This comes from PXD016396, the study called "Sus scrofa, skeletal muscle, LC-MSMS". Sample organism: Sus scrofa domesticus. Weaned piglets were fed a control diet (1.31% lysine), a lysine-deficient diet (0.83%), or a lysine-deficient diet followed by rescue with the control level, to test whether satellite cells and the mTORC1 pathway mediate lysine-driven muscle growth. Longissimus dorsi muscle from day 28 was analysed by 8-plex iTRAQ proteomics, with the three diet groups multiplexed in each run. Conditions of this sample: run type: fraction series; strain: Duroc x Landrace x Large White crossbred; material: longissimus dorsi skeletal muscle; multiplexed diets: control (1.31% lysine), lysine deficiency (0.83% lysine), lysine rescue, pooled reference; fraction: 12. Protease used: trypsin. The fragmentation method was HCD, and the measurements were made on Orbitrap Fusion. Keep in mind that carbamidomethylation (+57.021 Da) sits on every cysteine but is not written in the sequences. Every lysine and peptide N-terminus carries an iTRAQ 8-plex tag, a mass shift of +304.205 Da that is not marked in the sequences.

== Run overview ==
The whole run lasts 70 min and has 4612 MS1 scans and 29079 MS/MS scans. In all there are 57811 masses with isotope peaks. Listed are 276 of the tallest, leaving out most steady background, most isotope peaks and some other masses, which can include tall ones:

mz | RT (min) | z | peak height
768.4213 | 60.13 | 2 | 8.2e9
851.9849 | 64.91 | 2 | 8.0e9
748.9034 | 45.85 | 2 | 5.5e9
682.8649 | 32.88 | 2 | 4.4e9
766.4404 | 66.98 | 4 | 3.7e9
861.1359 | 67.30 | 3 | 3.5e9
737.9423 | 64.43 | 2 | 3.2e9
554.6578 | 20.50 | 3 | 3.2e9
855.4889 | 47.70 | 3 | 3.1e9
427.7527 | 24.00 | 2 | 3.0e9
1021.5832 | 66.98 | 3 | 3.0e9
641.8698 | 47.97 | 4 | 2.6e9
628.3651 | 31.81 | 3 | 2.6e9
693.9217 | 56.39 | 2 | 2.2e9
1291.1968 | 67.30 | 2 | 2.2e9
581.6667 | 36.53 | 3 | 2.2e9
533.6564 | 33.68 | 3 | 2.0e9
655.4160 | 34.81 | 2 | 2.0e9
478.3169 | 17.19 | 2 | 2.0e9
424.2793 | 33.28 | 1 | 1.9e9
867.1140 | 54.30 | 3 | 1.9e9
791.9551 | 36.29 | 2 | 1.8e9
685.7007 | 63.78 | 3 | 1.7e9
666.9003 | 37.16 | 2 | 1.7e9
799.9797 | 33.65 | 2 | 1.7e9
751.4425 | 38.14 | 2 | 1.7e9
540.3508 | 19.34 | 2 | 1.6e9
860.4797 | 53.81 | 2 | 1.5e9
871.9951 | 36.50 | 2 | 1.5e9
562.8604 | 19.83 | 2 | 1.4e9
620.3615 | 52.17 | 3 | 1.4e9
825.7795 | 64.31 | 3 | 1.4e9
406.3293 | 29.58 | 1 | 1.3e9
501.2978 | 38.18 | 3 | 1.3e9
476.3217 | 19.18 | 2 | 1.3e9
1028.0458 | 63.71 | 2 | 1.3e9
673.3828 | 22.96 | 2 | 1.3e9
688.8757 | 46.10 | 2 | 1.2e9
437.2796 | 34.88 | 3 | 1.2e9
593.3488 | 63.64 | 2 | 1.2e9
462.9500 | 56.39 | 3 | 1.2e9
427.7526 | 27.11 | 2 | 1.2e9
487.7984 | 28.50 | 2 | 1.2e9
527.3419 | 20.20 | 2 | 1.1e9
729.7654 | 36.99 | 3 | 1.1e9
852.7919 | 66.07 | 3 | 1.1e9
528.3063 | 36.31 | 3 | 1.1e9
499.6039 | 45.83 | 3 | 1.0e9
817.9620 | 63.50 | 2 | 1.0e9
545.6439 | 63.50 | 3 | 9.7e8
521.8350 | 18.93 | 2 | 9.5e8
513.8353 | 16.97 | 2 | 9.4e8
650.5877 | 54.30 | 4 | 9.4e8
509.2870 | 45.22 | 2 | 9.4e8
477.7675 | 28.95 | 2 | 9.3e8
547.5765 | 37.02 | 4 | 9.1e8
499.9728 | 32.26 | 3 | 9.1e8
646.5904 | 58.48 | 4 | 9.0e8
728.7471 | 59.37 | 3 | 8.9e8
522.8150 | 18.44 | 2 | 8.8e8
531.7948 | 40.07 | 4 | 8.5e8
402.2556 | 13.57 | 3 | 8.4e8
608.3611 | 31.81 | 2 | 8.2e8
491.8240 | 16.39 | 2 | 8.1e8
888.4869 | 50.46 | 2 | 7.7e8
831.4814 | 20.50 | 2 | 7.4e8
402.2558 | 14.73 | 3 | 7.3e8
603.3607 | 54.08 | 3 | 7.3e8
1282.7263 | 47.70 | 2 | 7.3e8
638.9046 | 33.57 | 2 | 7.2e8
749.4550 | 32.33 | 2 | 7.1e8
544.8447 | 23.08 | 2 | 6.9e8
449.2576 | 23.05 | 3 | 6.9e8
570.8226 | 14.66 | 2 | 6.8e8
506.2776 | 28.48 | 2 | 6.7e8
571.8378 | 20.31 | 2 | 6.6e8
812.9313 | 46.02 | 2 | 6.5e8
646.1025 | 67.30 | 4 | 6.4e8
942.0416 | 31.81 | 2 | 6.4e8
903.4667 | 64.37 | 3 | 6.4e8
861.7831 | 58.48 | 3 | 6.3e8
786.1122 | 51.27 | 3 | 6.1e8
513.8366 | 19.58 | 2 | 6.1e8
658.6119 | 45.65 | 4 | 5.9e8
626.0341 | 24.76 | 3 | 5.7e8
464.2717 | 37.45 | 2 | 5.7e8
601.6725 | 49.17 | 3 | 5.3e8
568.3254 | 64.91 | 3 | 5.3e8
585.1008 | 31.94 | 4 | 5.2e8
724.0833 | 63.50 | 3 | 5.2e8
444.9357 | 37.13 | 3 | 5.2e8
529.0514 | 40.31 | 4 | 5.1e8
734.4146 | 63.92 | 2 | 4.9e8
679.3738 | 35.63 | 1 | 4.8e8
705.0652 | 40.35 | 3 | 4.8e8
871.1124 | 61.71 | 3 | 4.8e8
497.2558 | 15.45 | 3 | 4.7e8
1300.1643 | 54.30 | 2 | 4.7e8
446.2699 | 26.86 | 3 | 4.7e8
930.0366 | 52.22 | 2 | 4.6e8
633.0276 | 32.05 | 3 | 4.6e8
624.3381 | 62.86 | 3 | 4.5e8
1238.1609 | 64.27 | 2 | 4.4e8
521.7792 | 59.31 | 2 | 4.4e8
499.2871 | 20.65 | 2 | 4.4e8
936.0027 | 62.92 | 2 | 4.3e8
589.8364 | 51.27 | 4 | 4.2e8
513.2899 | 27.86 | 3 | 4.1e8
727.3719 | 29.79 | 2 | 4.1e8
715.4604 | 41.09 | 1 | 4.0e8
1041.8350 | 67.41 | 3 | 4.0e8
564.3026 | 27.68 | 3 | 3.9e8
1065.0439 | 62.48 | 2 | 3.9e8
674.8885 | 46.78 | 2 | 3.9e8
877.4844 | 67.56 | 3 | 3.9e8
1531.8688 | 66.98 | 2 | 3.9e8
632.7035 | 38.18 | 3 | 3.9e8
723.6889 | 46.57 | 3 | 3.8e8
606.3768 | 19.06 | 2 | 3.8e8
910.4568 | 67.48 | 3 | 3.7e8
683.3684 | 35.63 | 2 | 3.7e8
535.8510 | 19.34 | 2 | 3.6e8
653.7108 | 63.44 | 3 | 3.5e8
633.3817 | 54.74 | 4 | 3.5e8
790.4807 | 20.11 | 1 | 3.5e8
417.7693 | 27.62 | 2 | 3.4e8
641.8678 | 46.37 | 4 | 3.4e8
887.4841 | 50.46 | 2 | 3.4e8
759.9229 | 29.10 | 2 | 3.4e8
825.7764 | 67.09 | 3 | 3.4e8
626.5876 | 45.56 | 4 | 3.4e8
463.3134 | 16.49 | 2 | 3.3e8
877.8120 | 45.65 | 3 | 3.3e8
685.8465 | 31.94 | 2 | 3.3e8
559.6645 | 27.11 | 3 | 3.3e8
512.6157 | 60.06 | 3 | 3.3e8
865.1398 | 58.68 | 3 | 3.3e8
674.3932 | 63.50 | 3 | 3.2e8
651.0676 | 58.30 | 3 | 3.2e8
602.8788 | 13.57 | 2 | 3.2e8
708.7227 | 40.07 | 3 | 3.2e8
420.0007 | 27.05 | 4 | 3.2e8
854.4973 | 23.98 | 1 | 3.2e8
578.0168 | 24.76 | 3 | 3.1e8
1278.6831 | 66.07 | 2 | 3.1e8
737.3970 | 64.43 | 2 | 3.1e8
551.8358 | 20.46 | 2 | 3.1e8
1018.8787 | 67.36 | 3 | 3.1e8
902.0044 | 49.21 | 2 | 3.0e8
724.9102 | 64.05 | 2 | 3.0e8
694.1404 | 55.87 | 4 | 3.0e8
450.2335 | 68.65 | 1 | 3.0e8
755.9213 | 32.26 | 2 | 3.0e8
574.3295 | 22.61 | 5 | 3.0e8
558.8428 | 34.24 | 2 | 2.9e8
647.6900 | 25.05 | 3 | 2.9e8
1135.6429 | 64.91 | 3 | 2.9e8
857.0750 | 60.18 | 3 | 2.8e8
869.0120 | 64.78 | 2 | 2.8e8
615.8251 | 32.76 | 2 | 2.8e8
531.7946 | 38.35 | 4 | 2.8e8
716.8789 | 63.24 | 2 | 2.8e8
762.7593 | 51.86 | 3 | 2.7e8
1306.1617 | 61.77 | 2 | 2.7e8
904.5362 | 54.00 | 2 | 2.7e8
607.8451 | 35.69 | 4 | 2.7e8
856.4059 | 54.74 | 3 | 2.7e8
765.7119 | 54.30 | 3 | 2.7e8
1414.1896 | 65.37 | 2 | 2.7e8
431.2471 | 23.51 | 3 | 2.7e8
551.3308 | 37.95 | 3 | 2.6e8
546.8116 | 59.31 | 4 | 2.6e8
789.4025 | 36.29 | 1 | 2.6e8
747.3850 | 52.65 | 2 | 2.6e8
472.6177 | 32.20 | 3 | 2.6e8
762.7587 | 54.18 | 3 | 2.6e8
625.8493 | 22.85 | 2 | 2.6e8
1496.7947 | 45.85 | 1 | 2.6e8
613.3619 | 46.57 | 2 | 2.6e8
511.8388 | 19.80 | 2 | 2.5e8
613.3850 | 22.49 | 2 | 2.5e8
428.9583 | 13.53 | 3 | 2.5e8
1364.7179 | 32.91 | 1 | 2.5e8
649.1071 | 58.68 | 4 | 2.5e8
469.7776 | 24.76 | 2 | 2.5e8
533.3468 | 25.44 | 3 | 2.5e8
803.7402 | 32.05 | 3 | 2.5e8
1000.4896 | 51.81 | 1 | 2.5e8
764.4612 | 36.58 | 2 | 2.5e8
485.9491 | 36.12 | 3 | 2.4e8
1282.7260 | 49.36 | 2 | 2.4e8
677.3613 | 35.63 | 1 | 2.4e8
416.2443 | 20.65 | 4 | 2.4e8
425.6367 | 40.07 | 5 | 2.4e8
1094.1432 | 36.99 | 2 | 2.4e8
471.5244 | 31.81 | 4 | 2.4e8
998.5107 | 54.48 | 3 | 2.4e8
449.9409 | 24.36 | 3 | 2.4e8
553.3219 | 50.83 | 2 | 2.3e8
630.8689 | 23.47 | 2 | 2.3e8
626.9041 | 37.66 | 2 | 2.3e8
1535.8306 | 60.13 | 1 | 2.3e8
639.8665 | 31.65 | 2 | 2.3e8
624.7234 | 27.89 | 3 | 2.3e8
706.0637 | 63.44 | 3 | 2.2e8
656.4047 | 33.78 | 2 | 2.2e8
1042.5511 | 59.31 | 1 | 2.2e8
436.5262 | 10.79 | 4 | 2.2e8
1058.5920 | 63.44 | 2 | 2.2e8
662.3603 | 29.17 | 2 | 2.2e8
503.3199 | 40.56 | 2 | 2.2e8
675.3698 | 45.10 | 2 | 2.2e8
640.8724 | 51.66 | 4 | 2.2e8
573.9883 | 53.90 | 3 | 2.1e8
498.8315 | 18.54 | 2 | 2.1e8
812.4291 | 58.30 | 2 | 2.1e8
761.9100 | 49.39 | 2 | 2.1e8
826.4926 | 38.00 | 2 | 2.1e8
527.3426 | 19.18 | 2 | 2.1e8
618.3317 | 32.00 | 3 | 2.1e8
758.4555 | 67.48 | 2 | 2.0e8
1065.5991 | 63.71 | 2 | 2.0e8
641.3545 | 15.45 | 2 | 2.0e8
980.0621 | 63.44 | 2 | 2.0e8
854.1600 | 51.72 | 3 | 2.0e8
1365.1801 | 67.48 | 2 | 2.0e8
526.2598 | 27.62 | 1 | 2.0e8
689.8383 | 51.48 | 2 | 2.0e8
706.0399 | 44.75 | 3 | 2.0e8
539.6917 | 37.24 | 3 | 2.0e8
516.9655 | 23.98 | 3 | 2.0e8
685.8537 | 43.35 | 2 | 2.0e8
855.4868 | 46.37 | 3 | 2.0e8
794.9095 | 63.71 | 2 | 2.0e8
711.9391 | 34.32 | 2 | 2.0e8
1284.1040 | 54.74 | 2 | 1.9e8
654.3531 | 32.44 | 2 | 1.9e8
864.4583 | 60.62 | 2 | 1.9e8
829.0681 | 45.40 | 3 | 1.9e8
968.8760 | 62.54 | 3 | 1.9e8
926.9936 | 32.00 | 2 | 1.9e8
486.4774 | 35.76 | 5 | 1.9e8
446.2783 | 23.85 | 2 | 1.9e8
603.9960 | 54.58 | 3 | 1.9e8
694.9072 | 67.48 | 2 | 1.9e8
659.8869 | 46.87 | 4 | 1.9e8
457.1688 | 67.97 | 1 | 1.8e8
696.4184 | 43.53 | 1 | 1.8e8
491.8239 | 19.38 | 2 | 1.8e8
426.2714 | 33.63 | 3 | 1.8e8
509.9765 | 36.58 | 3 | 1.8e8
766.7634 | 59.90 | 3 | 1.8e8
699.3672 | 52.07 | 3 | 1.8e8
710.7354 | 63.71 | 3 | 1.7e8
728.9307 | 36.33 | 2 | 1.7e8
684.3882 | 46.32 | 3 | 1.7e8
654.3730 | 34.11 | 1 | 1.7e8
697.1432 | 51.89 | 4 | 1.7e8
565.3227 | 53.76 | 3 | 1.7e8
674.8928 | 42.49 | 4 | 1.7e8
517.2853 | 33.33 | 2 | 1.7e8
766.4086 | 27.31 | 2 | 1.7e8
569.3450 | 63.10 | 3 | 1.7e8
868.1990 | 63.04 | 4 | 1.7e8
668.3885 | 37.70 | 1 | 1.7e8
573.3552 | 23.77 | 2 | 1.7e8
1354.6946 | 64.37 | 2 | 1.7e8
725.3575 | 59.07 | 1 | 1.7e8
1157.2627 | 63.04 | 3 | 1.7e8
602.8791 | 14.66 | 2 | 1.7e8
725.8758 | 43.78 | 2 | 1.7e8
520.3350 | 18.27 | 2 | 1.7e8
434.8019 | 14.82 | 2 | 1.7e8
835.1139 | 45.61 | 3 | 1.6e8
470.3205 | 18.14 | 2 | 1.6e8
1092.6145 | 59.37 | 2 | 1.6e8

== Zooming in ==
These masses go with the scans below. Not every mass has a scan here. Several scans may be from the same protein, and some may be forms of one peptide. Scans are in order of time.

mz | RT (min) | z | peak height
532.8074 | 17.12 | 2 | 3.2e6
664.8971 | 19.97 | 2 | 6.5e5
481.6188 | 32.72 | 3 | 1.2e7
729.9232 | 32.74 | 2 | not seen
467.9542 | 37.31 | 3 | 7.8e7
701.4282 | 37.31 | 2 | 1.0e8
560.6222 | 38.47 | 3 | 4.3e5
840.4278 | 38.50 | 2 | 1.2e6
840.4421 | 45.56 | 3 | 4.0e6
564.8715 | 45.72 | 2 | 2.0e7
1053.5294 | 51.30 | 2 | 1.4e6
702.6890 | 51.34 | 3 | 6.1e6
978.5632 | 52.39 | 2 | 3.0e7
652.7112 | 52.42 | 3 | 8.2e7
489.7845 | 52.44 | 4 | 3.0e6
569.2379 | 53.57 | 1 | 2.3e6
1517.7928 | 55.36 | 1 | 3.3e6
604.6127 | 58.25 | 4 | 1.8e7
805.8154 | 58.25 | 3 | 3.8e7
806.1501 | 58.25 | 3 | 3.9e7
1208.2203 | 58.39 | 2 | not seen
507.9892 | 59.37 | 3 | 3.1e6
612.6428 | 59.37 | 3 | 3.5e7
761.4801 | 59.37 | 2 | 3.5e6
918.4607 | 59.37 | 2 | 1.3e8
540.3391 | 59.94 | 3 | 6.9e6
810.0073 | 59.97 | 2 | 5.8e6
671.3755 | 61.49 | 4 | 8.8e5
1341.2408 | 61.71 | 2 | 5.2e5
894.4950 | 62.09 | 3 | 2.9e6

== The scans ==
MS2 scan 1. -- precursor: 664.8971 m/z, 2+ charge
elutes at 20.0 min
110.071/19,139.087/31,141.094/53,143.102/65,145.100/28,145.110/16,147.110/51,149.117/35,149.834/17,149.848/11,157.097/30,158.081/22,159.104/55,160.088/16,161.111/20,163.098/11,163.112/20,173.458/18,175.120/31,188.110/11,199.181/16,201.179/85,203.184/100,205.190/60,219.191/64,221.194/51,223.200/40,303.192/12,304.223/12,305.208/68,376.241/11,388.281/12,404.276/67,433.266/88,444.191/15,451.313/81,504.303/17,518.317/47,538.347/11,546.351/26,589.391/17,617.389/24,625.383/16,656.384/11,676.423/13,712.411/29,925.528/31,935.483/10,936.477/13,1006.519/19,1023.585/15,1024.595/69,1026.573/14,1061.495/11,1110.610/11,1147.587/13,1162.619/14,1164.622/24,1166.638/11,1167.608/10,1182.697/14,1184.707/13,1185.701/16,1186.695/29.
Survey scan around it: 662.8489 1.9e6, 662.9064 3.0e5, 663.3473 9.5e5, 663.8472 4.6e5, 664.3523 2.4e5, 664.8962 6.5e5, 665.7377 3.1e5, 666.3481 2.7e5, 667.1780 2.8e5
Interpretation: VNVSSSK
ID confidence: 99%
Protein: Titin (A0A480SN35)
Peak assignments: 451.313 y1; 404.276 b1; 518.317 b2; 925.528 y6; 712.411 y4; 617.389 b3; 589.391 a3; 625.383 y3; 656.384 precursor-17^2+; 538.347 y2

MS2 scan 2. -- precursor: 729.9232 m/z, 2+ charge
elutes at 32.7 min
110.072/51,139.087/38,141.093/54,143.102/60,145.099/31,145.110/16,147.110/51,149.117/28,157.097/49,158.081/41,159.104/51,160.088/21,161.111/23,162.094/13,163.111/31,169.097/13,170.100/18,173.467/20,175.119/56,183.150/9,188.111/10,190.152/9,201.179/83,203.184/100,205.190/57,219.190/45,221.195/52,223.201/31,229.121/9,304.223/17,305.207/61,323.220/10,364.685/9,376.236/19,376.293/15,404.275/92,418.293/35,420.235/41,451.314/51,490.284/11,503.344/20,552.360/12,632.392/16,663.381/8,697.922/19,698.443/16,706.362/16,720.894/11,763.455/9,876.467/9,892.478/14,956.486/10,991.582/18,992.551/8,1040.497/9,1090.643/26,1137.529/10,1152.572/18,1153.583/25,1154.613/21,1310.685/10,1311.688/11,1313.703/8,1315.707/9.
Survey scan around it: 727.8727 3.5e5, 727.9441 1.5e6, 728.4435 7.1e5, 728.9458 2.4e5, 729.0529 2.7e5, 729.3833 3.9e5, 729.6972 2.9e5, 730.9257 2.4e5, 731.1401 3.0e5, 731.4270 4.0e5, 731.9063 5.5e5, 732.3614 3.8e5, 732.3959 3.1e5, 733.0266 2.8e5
Interpretation: VVEM(ox)QTK
ID confidence: 55%
Protein: Titin (A0A480SN35), if the peptide is right
Peak assignments: 404.275 b1; 305.207 intact tag; 451.314 y1; 503.344 b2; 697.922 precursor-64^2+; 632.392 b3; 552.360 y2; 956.486 y5; 763.455 y4-64; 663.381 y3-17

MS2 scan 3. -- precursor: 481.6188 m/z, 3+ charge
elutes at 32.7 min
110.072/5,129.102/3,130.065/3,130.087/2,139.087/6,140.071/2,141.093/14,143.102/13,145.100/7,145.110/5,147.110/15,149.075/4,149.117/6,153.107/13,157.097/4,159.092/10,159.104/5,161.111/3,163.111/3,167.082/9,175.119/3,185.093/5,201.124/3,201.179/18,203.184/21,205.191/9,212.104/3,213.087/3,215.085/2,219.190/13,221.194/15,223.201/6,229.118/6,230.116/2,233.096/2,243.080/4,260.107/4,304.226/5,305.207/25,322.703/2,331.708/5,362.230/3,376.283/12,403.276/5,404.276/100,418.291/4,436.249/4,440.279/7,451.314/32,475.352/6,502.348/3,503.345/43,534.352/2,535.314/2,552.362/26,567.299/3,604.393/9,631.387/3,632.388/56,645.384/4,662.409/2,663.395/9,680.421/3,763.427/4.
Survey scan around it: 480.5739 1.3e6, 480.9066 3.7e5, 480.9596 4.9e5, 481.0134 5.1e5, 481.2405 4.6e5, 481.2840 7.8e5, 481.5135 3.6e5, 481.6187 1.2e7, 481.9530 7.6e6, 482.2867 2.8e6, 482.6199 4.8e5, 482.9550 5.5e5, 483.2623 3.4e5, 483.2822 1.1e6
Interpretation: VVEMQTK
ID confidence: 99%
Protein: Titin (A0A480SN35)
Peak assignments: 404.276 b1; 632.388 b3; 503.345 b2; 451.314 y1; 552.362 y2; 376.283 a1; 663.395 y3-17; 604.393 a3; 229.118 int(VE); 475.352 a2; 331.708 y3-18^2+; 763.427 b4; 680.421 y3; 534.352 y2-18; 662.409 y3-18

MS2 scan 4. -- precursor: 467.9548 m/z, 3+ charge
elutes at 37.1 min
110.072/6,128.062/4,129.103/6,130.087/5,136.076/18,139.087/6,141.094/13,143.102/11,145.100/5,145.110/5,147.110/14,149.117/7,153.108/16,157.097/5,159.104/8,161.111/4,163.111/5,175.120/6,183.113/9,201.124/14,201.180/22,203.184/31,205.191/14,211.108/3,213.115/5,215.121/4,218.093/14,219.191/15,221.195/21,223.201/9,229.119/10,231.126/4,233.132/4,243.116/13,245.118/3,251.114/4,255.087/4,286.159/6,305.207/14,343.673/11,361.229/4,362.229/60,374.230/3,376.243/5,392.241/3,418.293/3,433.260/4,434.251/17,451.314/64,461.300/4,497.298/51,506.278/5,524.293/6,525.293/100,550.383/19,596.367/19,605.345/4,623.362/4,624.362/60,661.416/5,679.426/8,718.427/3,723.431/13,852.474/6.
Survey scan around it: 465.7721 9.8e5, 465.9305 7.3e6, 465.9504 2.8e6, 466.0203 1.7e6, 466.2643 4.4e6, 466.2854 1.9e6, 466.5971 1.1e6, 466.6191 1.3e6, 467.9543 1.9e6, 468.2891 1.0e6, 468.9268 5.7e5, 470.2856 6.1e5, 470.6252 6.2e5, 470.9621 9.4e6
Interpretation: GYVVEVK
ID confidence: 99%
Protein: Titin (A0A480SN35)
Peak assignments: 525.293 b2; 451.314 y1; 624.362 b3; 362.229 b1; 497.298 a2; 550.383 y2; 596.367 a3; 136.076 Y immonium; 723.431 b4; 229.119 int(VE); 679.426 y3; 852.474 b5; 661.416 y3-18; 211.108 int(VE-18)

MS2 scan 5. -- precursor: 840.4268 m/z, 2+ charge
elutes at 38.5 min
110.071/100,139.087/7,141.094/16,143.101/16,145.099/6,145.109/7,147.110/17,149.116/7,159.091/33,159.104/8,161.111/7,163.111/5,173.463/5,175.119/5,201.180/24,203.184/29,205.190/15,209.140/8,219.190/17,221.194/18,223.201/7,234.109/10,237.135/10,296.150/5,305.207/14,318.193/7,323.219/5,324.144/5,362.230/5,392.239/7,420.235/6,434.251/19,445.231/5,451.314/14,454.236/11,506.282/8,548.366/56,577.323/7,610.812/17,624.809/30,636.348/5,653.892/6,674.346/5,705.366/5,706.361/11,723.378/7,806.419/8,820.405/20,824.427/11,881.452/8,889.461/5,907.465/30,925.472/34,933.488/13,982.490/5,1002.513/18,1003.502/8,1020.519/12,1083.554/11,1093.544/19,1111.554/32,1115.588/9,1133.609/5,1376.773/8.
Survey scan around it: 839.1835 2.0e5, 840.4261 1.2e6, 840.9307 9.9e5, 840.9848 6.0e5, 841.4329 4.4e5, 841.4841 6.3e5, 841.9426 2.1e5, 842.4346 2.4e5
Interpretation: ETTSTTWHVVSQ
ID confidence: 99%
Protein: Titin (A0A480SN35)
Peak assignments: 110.071 H immonium; 925.472 b6; 159.091 W immonium; 1111.554 b7; 624.809 b8^2+; 907.465 b6-18; 434.251 b1; 1093.544 b7-18; 824.427 b5; 1083.554 a7; 234.109 y2; 806.419 b5-18; 723.378 b4; 674.346 b9^2+; 705.366 b4-18; 636.348 b3

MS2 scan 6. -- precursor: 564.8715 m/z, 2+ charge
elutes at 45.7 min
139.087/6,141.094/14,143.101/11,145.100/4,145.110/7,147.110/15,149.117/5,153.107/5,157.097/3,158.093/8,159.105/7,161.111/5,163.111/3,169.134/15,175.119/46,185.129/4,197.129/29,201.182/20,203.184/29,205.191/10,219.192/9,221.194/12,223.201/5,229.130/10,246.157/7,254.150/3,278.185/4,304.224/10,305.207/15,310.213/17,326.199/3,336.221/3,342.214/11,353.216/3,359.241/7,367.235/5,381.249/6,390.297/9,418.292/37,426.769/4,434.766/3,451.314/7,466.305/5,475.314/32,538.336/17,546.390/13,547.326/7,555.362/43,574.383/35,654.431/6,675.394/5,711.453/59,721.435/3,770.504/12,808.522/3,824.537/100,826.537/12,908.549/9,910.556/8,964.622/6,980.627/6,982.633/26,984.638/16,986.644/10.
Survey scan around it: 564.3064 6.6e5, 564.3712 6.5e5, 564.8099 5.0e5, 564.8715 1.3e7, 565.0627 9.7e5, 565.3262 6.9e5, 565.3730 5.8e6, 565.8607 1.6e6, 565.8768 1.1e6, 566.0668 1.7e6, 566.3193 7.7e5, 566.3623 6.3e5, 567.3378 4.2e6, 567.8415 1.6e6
Interpretation: LGVPVIAR
ID confidence: 99%
Protein: Titin (A0A480SN35)
Peak assignments: 711.453 y7; 175.119 y1; 555.362 y5; 574.383 b3; 475.314 b2; 197.129 int(VP); 538.336 y5-17; 310.213 int(PVI); 169.134 int(VP-28); 546.390 a3; 770.504 b5; 342.214 y3-17; 229.130 y2-17; 158.093 y1-17; 246.157 y2; 359.241 y3; 381.249 int(PVIA); 654.431 y6; 278.185 y5^2+; 185.129 int(IA); 254.150 int(GVP); 353.216 int(GVPV); 157.097 int(GV)

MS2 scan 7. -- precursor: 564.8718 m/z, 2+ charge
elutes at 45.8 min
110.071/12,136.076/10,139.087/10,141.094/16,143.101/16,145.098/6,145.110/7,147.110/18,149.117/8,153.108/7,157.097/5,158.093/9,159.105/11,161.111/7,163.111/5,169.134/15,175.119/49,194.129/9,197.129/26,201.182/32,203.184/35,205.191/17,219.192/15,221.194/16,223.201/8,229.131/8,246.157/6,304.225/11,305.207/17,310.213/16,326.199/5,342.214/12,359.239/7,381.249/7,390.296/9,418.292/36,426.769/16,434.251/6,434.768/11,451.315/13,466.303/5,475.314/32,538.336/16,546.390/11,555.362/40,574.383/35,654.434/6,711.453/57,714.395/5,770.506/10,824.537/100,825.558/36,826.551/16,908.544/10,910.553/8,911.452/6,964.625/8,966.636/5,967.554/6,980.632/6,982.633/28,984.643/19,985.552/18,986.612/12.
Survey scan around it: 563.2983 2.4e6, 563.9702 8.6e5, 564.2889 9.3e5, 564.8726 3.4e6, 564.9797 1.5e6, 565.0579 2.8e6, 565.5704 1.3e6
Same precursor as scan 6 and at about the same time. Recurring here: scan 6's b3, b5, y1, y2, y3, y5, y6 and y7.
Interpretation: LGVPVIAR
ID confidence: 99%
Protein: Titin (A0A480SN35)
Peak assignments: 711.453 y7; 175.119 y1; 555.362 y5; 418.292 b1; 574.383 b3; 475.314 b2; 538.336 y5-17; 310.213 int(PVI); 342.214 y3-17; 546.390 a3; 770.506 b5; 158.093 y1-17; 390.296 a1; 229.131 y2-17; 381.249 int(PVIA); 359.239 y3; 246.157 y2; 654.434 y6

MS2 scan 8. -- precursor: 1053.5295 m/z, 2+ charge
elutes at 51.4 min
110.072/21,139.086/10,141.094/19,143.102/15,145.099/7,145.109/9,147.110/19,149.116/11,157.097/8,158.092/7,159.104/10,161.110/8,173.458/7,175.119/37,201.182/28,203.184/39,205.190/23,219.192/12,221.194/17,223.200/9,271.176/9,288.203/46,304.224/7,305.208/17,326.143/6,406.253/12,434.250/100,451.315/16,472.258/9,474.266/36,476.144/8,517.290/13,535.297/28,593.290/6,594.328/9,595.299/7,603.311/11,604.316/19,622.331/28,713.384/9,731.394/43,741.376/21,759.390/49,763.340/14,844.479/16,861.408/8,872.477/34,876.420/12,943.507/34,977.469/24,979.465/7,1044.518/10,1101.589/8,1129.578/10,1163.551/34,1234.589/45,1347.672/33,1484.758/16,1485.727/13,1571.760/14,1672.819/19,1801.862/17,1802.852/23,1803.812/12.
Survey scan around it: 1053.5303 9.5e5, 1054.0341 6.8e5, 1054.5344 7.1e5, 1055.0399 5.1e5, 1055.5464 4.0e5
Interpretation: ETSHLAWTICEGELR
ID confidence: 99%
Protein: Titin (A0A480SN35)
Peak assignments: 434.250 b1; 759.390 b4; 288.203 y2; 1234.589 y10; 731.394 a4; 175.119 y1; 474.266 y4; 943.507 b6; 1163.551 y9; 872.477 b5; 1347.672 y11; 535.297 b2; 622.331 b3; 977.469 y8; 741.376 b4-18; 110.072 H immonium; 1672.819 y14; 604.316 b3-18; 844.479 a5; 1571.760 y13; 763.340 y6; 1485.727 b10-18; 517.290 b2-18; 406.253 a1; 876.420 y7; 603.311 y5; 1044.518 precursor-18^2+; 1129.578 b7; 594.328 a3; 472.258 int(LAWT); 271.176 y2-17; 476.144 int(CEGE); 158.092 y1-17; 326.143 int(TSH)

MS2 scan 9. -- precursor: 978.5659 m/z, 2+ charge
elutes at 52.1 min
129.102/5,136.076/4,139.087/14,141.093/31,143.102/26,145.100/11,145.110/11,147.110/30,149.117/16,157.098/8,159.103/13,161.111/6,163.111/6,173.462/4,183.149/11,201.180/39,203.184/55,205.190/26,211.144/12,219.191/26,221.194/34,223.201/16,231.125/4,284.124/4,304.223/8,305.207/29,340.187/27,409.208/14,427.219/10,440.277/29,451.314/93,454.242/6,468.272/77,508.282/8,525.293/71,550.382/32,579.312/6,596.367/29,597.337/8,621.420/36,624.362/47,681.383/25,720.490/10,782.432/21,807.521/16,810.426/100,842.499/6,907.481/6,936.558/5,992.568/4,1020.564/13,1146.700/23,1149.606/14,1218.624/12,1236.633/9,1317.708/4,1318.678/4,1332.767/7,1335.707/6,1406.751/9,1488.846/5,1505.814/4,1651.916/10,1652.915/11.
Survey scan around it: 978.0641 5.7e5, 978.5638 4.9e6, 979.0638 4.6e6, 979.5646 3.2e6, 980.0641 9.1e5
Interpretation: YGVGEPLESVAVK
ID confidence: 99%
Protein: Titin (A0A480SN35)
Peak assignments: 810.426 b5; 451.314 y1; 468.272 b1; 525.293 b2; 624.362 b3; 621.420 y3; 550.382 y2; 596.367 a3; 440.277 a1; 340.187 int(EPL); 681.383 b4; 1146.700 y8; 782.432 a5; 807.521 y5; 1149.606 b8; 1020.564 b7; 1218.624 b9-18; 211.144 int(PL); 183.149 int(PL-28); 427.219 int(PLES); 720.490 y4; 1406.751 b11; 1236.633 b9; 157.098 int(GV); 1332.767 y10; 1335.707 b10; 907.481 b6; 936.558 y6; 1488.846 y12; 129.102 int(GV-28); 992.568 a7; 1505.814 b12; 1317.708 b10-18; 284.124 int(GEP); 136.076 Y immonium

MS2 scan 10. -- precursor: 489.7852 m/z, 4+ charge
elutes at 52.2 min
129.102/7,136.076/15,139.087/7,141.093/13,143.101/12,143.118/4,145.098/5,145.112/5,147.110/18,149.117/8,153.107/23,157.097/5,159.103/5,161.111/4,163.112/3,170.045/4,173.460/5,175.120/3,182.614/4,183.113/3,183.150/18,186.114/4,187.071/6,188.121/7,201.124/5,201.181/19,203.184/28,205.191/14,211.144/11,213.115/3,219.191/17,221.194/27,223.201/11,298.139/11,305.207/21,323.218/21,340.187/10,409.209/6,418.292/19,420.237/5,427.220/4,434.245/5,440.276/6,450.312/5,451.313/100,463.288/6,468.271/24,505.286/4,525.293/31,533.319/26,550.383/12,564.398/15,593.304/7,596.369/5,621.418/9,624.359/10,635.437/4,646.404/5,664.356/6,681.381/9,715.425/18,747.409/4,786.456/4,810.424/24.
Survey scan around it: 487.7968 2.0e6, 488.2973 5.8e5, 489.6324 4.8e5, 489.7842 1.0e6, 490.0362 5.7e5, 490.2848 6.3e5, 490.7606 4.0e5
Same neutral mass as scan 9, at another charge and at about the same time. The peaks in common include scan 9's b1, b2, b3, b4, b5, y1, y2 and y3.
Interpretation: YGVGEPLESVAVK
ID confidence: 99%
Protein: Titin (A0A480SN35)
Peak assignments: 451.313 y1; 525.293 b2; 810.424 b5; 468.271 b1; 305.207 intact tag; 136.076 Y immonium; 550.383 y2; 340.187 int(EPL); 624.359 b3; 621.418 y3; 681.381 b4; 440.276 a1; 596.369 a3

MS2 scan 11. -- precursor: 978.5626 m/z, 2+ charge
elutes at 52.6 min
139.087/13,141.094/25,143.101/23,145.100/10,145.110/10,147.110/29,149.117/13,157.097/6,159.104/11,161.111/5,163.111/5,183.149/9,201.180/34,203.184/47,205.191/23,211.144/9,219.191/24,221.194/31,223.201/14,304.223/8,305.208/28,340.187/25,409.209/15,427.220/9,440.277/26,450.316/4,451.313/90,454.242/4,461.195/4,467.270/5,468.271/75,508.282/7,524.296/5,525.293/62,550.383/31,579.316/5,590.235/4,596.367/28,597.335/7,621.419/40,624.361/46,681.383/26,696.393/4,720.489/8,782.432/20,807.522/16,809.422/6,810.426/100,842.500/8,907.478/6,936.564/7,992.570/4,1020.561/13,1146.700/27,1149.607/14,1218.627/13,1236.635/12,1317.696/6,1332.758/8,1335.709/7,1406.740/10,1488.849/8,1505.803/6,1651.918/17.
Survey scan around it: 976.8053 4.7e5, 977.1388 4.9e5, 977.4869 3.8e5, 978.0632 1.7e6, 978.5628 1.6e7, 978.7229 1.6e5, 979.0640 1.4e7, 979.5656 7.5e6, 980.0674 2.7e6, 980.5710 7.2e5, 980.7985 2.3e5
Same neutral mass as scan 10, at another charge and at about the same time. Shared peaks include that scan's b1, b2, b3, b4, b5, y1, y2 and y3.
Interpretation: YGVGEPLESVAVK
ID confidence: 99%
Protein: Titin (A0A480SN35)
Peak assignments: 810.426 b5; 451.313 y1; 468.271 b1; 525.293 b2; 624.361 b3; 621.419 y3; 550.383 y2; 596.367 a3; 1146.700 y8; 440.277 a1; 681.383 b4; 340.187 int(EPL); 782.432 a5; 807.522 y5; 1149.607 b8; 1020.561 b7; 1218.627 b9-18; 1236.635 b9; 1406.740 b11; 427.220 int(PLES); 211.144 int(PL); 183.149 int(PL-28); 1332.758 y10; 1488.849 y12; 720.489 y4; 936.564 y6; 1335.709 b10; 157.097 int(GV); 907.478 b6; 1317.696 b10-18; 1505.803 b12; 992.570 a7

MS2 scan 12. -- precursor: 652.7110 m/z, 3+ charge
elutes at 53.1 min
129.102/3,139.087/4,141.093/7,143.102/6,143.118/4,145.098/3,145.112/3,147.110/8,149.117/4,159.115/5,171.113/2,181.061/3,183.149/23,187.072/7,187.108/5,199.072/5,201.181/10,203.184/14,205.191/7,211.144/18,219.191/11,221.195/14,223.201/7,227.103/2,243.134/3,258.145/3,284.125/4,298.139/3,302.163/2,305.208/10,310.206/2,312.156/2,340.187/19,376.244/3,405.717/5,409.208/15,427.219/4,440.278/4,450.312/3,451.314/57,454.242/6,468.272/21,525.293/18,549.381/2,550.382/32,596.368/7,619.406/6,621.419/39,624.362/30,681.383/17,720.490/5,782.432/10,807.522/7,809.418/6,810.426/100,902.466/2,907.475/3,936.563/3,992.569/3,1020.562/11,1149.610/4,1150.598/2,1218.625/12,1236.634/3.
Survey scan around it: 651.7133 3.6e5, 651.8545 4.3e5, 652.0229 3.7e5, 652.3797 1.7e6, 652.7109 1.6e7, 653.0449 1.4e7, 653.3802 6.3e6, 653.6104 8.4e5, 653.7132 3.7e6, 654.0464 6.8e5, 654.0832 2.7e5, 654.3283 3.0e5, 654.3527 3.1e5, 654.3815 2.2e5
Same neutral mass as scan 10, in a different charge state. Shared peaks include that scan's b1, b2, b3, b4, b5, y1, y2 and y3.
Interpretation: YGVGEPLESVAVK
ID confidence: 99%
Protein: Titin (A0A480SN35)
Peak assignments: 810.426 b5; 451.314 y1; 621.419 y3; 550.382 y2; 624.362 b3; 183.149 int(PL-28); 468.272 b1; 340.187 int(EPL); 525.293 b2; 211.144 int(PL); 681.383 b4; 1218.625 b9-18; 1020.562 b7; 782.432 a5; 305.208 intact tag; 807.522 y5; 187.072 int(GE); 596.368 a3; 187.108 int(SV); 720.490 y4; 427.219 int(PLES); 284.125 int(GEP); 1149.610 b8; 143.118 int(VA-28); 440.278 a1; 992.569 a7; 907.475 b6; 936.563 y6; 1236.634 b9; 258.145 int(SVA); 243.134 int(LE); 171.113 int(VA); 227.103 int(EP)

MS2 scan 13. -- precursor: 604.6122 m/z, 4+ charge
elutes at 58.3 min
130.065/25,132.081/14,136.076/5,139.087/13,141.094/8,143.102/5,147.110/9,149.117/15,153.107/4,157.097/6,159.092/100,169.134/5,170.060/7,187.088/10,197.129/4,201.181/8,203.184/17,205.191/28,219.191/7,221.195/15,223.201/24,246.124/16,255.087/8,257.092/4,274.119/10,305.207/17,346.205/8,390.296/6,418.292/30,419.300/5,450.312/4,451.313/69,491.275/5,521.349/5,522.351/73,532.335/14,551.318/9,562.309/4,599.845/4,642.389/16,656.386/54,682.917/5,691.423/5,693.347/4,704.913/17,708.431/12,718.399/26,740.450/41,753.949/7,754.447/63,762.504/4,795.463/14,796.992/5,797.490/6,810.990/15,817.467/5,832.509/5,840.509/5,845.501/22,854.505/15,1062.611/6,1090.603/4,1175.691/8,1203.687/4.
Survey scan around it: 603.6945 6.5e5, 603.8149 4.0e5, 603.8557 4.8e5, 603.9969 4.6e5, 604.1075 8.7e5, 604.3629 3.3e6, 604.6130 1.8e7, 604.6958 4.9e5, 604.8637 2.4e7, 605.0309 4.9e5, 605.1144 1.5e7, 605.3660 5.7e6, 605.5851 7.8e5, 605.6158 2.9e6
Interpretation: INADVAGRPLPVISWAK
ID confidence: 99%
Protein: Titin (A0A480SN35)
Peak assignments: 159.092 W immonium; 522.351 y2; 451.313 y1; 754.447 b12^2+; 656.386 b10^2+; 418.292 b1; 718.399 b4; 845.501 b14-18^2+; 704.913 b11^2+; 246.124 int(SW-28); 810.990 b13^2+; 854.505 b14^2+; 795.463 y4; 532.335 b2; 708.431 y3; 274.119 int(SW); 551.318 b8^2+; 346.205 y3-17^2+; 390.296 a1; 169.134 int(PV-28); 840.509 y13-18^2+; 817.467 b5; 197.129 int(PV); 599.845 b9^2+

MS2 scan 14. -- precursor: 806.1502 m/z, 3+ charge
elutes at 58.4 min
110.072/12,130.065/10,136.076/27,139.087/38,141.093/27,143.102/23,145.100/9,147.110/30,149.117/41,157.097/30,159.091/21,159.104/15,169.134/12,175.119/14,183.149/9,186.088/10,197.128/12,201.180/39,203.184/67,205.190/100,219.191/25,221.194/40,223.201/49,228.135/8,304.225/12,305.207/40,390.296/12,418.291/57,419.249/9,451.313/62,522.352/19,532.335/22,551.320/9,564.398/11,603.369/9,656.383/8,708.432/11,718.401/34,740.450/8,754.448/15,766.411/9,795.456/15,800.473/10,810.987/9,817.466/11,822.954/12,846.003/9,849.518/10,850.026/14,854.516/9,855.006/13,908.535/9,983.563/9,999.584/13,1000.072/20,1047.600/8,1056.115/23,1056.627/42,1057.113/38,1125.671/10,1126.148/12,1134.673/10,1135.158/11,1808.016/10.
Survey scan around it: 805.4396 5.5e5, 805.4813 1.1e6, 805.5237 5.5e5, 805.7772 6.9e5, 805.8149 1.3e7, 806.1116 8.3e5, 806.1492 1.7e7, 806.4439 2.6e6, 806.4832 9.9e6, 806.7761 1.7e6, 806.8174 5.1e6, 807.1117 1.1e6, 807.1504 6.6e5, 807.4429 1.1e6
Interpretation: INADVAGRPLPVISWAK selected as M+1
ID confidence: 99%
Protein: Titin (A0A480SN35)
Peak assignments: 451.313 y1; 418.291 b1; 718.401 b4; 532.335 b2; 159.091 W immonium; 522.352 y2; 754.448 b12^2+; 795.456 y4; 850.026 y13^2+ isotope; 999.584 y16^2+; 390.296 a1; 708.432 y3; 817.466 b5; 849.518 y13^2+; 854.516 b14^2+; 846.003 b14-17^2+; 810.987 b13^2+; 551.320 b8^2+; 908.535 y5; 603.369 b3; 228.135 int(VAG); 656.383 b10^2+

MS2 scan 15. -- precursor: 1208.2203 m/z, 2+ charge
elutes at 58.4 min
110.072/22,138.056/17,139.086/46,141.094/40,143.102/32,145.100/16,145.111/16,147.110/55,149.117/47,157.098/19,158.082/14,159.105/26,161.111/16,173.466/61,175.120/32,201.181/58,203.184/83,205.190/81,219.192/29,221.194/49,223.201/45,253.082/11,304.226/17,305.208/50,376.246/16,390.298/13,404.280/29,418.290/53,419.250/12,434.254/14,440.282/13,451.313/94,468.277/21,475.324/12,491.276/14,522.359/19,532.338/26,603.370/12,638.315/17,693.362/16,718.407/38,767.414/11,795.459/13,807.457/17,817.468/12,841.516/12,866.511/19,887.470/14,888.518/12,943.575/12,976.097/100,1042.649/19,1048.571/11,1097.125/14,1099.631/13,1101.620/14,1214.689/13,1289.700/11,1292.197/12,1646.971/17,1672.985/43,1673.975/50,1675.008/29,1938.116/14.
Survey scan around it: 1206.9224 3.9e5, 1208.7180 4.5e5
The same neutral mass as scan 13, in a different charge state and at about the same time. Recurring here: scan 13's b1, b2, b4, b5, y1, y2 and y4.
Interpretation: INADVAGRPLPVISWAK
ID confidence: 99%
Protein: Titin (A0A480SN35)
Peak assignments: 451.313 y1; 418.290 b1; 305.208 intact tag; 718.407 b4; 532.338 b2; 522.359 y2; 1101.620 b8; 390.298 a1; 795.459 y4; 603.370 b3; 817.468 b5; 888.518 b6

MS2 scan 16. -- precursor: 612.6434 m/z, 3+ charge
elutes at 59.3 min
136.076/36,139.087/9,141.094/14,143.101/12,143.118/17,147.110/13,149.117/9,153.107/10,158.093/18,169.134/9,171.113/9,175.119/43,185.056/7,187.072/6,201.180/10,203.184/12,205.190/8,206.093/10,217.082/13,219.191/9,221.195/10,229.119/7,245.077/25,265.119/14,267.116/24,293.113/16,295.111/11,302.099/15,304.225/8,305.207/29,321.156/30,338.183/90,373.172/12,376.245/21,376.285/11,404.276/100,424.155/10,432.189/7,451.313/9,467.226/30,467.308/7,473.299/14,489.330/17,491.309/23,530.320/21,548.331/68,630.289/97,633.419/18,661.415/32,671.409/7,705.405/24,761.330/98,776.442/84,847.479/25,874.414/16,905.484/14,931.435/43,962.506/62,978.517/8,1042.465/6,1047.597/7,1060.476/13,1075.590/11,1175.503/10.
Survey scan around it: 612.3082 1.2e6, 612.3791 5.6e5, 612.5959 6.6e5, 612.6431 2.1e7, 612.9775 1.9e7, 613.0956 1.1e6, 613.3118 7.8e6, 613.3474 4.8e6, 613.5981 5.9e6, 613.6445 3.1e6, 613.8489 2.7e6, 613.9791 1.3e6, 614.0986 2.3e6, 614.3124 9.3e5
Interpretation: VSGLDEGLMYEYR
ID confidence: 99%
Protein: Titin (A0A480SN35)
Peak assignments: 404.276 b1; 761.330 y5; 630.289 y4; 338.183 y2; 776.442 b5; 548.331 b3; 962.506 b7; 175.119 y1; 931.435 y7; 136.076 Y immonium; 661.415 b4; 467.226 y3; 321.156 y2-17; 245.077 int(DE); 267.116 int(MY-28); 491.309 b2; 530.320 b3-18; 633.419 a4; 158.093 y1-17; 143.118 int(GL-28); 874.414 y6; 293.113 int(YE); 302.099 int(DEG); 905.484 b6; 265.119 int(YE-28); 473.299 b2-18; 217.082 int(DE-28); 1060.476 y8; 373.172 int(SGLD); 295.111 int(MY); 1075.590 b8; 376.285 a1; 1175.503 y9; 424.155 int(MYE); 171.113 int(GL); 229.119 int(LD); 1047.597 a8; 187.072 int(EG); 1042.465 y8-18

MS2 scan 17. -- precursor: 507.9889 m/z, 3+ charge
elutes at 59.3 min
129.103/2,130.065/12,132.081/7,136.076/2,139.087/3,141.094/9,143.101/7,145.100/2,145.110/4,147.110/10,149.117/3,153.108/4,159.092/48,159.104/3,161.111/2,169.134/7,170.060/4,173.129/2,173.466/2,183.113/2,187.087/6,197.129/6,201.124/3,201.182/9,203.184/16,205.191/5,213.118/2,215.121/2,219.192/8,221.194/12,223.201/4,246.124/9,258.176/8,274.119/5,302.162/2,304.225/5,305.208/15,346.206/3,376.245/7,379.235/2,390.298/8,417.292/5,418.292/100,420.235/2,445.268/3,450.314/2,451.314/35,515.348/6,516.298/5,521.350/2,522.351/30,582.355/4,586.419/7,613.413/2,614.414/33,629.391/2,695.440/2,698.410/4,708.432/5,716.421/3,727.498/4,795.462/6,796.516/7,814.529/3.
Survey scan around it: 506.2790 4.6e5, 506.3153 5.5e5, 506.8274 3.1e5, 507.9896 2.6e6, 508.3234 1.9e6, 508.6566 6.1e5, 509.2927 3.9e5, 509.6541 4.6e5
Relative to scan 13, this peptide measures about 893.47 Da lighter. Recurring here: scan 13's b1, y1, y2, y3 and y4.
Interpretation: LPVISWAK
ID confidence: 99%
Protein: Titin (A0A480SN35)
Peak assignments: 418.292 b1; 159.092 W immonium; 451.314 y1; 614.414 b3; 522.351 y2; 246.124 int(SW-28); 390.298 a1; 796.516 b5-18; 586.419 a3; 169.134 int(PV-28); 795.462 y4; 515.348 b2; 197.129 int(PV); 708.432 y3; 274.119 int(SW); 727.498 b4; 346.206 y3-17^2+; 814.529 b5; 201.124 int(IS); 183.113 int(IS-18); 173.129 int(IS-28)

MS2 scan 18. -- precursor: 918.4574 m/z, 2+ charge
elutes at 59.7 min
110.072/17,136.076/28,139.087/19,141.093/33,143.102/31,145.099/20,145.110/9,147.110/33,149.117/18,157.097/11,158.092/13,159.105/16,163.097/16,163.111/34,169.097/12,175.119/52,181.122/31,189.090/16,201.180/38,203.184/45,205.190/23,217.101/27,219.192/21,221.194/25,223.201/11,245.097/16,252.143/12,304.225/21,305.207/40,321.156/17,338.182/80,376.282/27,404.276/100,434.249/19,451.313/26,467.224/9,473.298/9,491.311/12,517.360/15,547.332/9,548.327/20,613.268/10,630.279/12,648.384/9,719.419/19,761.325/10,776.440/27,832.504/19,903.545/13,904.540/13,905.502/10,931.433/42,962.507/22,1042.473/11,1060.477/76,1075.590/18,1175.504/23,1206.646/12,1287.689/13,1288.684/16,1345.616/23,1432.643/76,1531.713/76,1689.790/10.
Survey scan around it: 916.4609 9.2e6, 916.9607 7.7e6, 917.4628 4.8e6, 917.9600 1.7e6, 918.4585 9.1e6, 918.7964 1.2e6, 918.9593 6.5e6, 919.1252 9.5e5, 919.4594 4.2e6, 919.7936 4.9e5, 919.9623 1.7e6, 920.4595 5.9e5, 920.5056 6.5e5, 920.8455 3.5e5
The same neutral mass as scan 16, in a different charge state and at about the same time. Recurring here: scan 16's y1, y2, y3, y4, y5, y7, y8 and y9.
Interpretation: VSGLDEGLMYEYR
ID confidence: 99%
Protein: Titin (A0A480SN35)
Peak assignments: 404.276 b1; 338.182 y2; 1432.643 y12; 1060.477 y8; 175.119 y1; 931.433 y7; 136.076 Y immonium; 776.440 b5; 376.282 a1; 1175.504 y9; 1345.616 y11; 962.507 b7; 548.327 b3; 1075.590 b8; 321.156 y2-17; 158.092 y1-17; 491.311 b2; 630.279 y4; 1206.646 b9; 1042.473 y8-18; 613.268 y4-17; 761.325 y5; 905.502 b6; 467.224 y3; 473.298 b2-18

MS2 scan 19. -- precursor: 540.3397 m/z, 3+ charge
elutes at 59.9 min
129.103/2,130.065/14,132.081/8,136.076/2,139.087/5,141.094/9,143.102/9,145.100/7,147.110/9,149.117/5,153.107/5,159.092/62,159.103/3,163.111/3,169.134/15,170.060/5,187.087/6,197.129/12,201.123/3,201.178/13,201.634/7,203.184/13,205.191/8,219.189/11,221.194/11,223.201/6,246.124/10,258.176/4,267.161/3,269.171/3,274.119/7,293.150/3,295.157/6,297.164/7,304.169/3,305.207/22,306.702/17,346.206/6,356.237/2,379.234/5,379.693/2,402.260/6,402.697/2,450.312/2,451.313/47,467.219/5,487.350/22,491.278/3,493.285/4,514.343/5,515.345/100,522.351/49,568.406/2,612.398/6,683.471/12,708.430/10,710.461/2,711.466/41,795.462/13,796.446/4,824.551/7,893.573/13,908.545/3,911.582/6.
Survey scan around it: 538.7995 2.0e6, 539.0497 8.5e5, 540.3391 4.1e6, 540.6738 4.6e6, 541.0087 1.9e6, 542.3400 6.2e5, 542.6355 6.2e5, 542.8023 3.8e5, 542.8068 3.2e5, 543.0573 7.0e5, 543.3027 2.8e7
Compared with scan 17, this peptide measures about 97.05 Da heavier. The peaks in common include scan 17's y1, y2, y3 and y4. Moved by the same mass: scan 17's b1 to 515.345 (b2 here), b2 to 612.398 (b3 here), b3 to 711.466 (b4 here), b4 to 824.551 (b5 here), b5 to 911.582 (b6 here).
Interpretation: PLPVISWAK
ID confidence: 99%
Protein: Titin (A0A480SN35)
Peak assignments: 515.345 b2; 159.092 W immonium; 522.351 y2; 451.313 y1; 711.466 b4; 487.350 a2; 169.134 int(PV-28); 795.462 y4; 893.573 b6-18; 197.129 int(PV); 683.471 a4; 246.124 int(SW-28); 708.430 y3; 274.119 int(SW); 824.551 b5; 911.582 b6; 612.398 b3; 402.260 b1; 346.206 y3-17^2+; 201.123 int(IS); 908.545 y5

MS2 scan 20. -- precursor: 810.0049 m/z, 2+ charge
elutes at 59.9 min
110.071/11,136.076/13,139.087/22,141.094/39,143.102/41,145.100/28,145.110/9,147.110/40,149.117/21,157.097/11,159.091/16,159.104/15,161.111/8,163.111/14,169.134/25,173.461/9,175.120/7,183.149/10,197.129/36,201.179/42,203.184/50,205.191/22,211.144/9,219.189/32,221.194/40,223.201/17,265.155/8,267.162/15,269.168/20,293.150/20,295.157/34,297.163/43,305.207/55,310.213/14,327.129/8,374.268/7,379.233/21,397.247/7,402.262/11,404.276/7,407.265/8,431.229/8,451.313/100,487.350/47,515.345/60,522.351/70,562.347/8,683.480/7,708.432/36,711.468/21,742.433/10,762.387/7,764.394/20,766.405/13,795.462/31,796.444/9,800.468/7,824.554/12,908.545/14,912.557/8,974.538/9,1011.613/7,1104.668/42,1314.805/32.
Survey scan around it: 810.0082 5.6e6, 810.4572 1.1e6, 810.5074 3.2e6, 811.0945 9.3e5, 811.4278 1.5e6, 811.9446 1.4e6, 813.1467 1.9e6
The same neutral mass as scan 19, in a different charge state and at about the same time. Recurring here: scan 19's b2, b4, b5, y1, y2, y3, y4 and y5.
Interpretation: PLPVISWAK
ID confidence: 99%
Protein: Titin (A0A480SN35)
Peak assignments: 451.313 y1; 522.351 y2; 515.345 b2; 487.350 a2; 1104.668 y7; 708.432 y3; 795.462 y4; 711.468 b4; 159.091 W immonium; 310.213 int(LPV); 908.545 y5; 824.554 b5; 402.262 b1; 374.268 a1

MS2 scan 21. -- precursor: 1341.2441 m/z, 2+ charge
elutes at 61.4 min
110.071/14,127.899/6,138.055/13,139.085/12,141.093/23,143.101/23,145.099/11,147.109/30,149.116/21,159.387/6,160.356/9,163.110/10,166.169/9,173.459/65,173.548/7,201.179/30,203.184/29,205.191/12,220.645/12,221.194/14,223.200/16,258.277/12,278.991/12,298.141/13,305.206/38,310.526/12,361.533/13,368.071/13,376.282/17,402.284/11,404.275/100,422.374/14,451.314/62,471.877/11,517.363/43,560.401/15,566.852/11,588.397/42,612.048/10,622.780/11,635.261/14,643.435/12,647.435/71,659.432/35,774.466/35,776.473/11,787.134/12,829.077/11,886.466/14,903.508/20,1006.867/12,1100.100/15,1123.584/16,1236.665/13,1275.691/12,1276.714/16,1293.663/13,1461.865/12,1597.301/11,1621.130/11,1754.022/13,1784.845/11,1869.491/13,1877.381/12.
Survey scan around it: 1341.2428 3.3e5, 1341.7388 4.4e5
Interpretation: VLAAN(deam)EYGIGLPAETTEPVK
ID confidence: 99%
Protein: Titin (A0A480SN35)
Peak assignments: 404.275 b1; 647.435 y3; 451.314 y1; 517.363 b2; 588.397 b3; 659.432 b4; 774.466 b5; 903.508 b6; 376.282 a1; 1123.584 b8; 560.401 a3; 886.466 b6-17; 1236.665 b9; 1275.691 y9; 776.473 y4

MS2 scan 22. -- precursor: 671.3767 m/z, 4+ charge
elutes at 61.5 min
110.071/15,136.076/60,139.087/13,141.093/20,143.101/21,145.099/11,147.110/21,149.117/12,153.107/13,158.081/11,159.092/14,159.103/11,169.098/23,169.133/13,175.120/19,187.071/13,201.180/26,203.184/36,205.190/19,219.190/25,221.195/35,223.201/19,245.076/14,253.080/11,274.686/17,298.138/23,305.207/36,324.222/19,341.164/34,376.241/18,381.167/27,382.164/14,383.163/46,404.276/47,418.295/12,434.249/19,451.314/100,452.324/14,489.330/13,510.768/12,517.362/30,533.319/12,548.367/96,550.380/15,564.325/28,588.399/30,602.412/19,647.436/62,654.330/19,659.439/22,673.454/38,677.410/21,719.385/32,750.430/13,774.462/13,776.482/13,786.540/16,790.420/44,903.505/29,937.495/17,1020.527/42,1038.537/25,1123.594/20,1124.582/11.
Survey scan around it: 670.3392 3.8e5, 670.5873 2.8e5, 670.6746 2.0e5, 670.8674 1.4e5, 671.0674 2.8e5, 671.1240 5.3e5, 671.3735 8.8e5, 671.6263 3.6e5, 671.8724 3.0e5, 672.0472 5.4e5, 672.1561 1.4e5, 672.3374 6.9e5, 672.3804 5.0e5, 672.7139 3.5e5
Interpretation: VLAAN(deam)EYGIGLPAETTEPVK selected as M+1
ID confidence: 90%
Protein: Titin (A0A480SN35)
Peak assignments: 451.314 y1; 647.436 y3; 136.076 Y immonium; 404.276 b1; 588.399 b3; 517.362 b2; 903.505 b6; 1038.537 y17-18^2+; 298.138 int(PAE); 659.439 b4; 1123.594 b8; 324.222 y3^2+; 550.380 y2; 774.462 b5; 776.482 y4

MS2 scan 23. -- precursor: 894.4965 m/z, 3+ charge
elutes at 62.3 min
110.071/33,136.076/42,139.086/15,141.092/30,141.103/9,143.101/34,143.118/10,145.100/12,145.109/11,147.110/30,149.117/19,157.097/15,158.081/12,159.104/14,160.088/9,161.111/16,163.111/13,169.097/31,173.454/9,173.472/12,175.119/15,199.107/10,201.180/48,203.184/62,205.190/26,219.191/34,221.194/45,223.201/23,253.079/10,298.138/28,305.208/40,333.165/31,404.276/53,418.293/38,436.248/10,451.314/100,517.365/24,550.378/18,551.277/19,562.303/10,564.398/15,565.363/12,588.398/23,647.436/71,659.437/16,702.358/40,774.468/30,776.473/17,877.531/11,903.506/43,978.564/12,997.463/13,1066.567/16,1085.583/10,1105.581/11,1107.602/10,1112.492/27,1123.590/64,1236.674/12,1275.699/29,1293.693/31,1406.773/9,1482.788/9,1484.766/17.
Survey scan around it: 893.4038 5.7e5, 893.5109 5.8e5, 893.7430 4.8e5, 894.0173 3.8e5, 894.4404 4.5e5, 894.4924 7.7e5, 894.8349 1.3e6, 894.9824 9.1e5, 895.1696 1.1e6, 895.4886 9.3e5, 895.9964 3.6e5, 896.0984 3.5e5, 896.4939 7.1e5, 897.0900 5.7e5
The same neutral mass as scan 21, at another charge. Recurring here: that scan's b5, b6, b8, b9, y1, y3, y4 and y9.
Interpretation: VLAAN(deam)EYGIGLPAETTEPVK
ID confidence: 99%
Protein: Titin (A0A480SN35)
Peak assignments: 451.314 y1; 647.436 y3; 1123.590 b8; 404.276 b1; 903.506 b6; 136.076 Y immonium; 1293.693 b10; 169.097 int(PA); 774.468 b5; 1275.699 y9; 298.138 int(PAE); 517.365 b2; 588.398 b3; 550.378 y2; 776.473 y4; 1066.567 b7; 659.437 b4; 978.564 y6; 1236.674 b9; 1105.581 b8-18; 877.531 y5; 1107.602 y7; 141.103 int(PA-28); 1406.773 b11

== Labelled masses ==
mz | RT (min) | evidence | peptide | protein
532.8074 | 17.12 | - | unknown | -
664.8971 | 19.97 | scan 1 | VNVSSSK | Titin (A0A480SN35)
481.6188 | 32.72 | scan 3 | VVEMQTK | Titin (A0A480SN35)
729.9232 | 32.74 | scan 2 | VVEM(ox)QTK (uncertain) | Titin (A0A480SN35), if the peptide is right
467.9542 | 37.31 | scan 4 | GYVVEVK | Titin (A0A480SN35)
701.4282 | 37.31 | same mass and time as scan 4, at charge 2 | GYVVEVK | Titin (A0A480SN35)
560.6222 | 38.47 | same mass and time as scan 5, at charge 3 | ETTSTTWHVVSQ | Titin (A0A480SN35)
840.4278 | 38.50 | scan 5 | ETTSTTWHVVSQ | Titin (A0A480SN35)
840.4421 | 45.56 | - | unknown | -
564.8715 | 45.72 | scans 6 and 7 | LGVPVIAR | Titin (A0A480SN35)
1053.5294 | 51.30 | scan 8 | ETSHLAWTICEGELR | Titin (A0A480SN35)
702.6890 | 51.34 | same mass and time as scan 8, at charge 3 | ETSHLAWTICEGELR | Titin (A0A480SN35)
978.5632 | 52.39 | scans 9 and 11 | YGVGEPLESVAVK | Titin (A0A480SN35)
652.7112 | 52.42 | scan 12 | YGVGEPLESVAVK | Titin (A0A480SN35)
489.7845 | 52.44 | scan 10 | YGVGEPLESVAVK | Titin (A0A480SN35)
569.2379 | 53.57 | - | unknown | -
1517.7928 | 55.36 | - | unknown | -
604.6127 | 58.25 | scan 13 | INADVAGRPLPVISWAK | Titin (A0A480SN35)
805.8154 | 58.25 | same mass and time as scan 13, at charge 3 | INADVAGRPLPVISWAK | Titin (A0A480SN35)
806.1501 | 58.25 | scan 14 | INADVAGRPLPVISWAK selected as M+1 | Titin (A0A480SN35)
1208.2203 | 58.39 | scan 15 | INADVAGRPLPVISWAK | Titin (A0A480SN35)
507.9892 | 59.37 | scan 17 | LPVISWAK | Titin (A0A480SN35)
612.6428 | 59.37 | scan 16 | VSGLDEGLMYEYR | Titin (A0A480SN35)
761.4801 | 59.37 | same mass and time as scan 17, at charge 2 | LPVISWAK | Titin (A0A480SN35)
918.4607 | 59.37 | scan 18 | VSGLDEGLMYEYR | Titin (A0A480SN35)
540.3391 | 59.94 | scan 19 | PLPVISWAK | Titin (A0A480SN35)
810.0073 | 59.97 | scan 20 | PLPVISWAK | Titin (A0A480SN35)
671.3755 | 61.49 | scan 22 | VLAAN(deam)EYGIGLPAETTEPVK selected as M+1 | Titin (A0A480SN35)
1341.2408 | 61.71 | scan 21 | VLAAN(deam)EYGIGLPAETTEPVK | Titin (A0A480SN35)
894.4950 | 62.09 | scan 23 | VLAAN(deam)EYGIGLPAETTEPVK | Titin (A0A480SN35)

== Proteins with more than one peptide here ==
- Scans 1, 3, 4, 5, 6, 7, 8, 9, 10, 11, 12, 13, 14, 15, 16, 17, 18, 19, 20, 21, 22 and 23: 12 peptides of Titin (A0A480SN35). These scans cover residues 19811-19817, 20047-20066, 20106-20112, 20157-20164, 20216-20222, 20303-20314, 20423-20435, 20584-20600, 20699-20713 and 20738-20750 of its 28113 residues. Scan 2 may belong here too.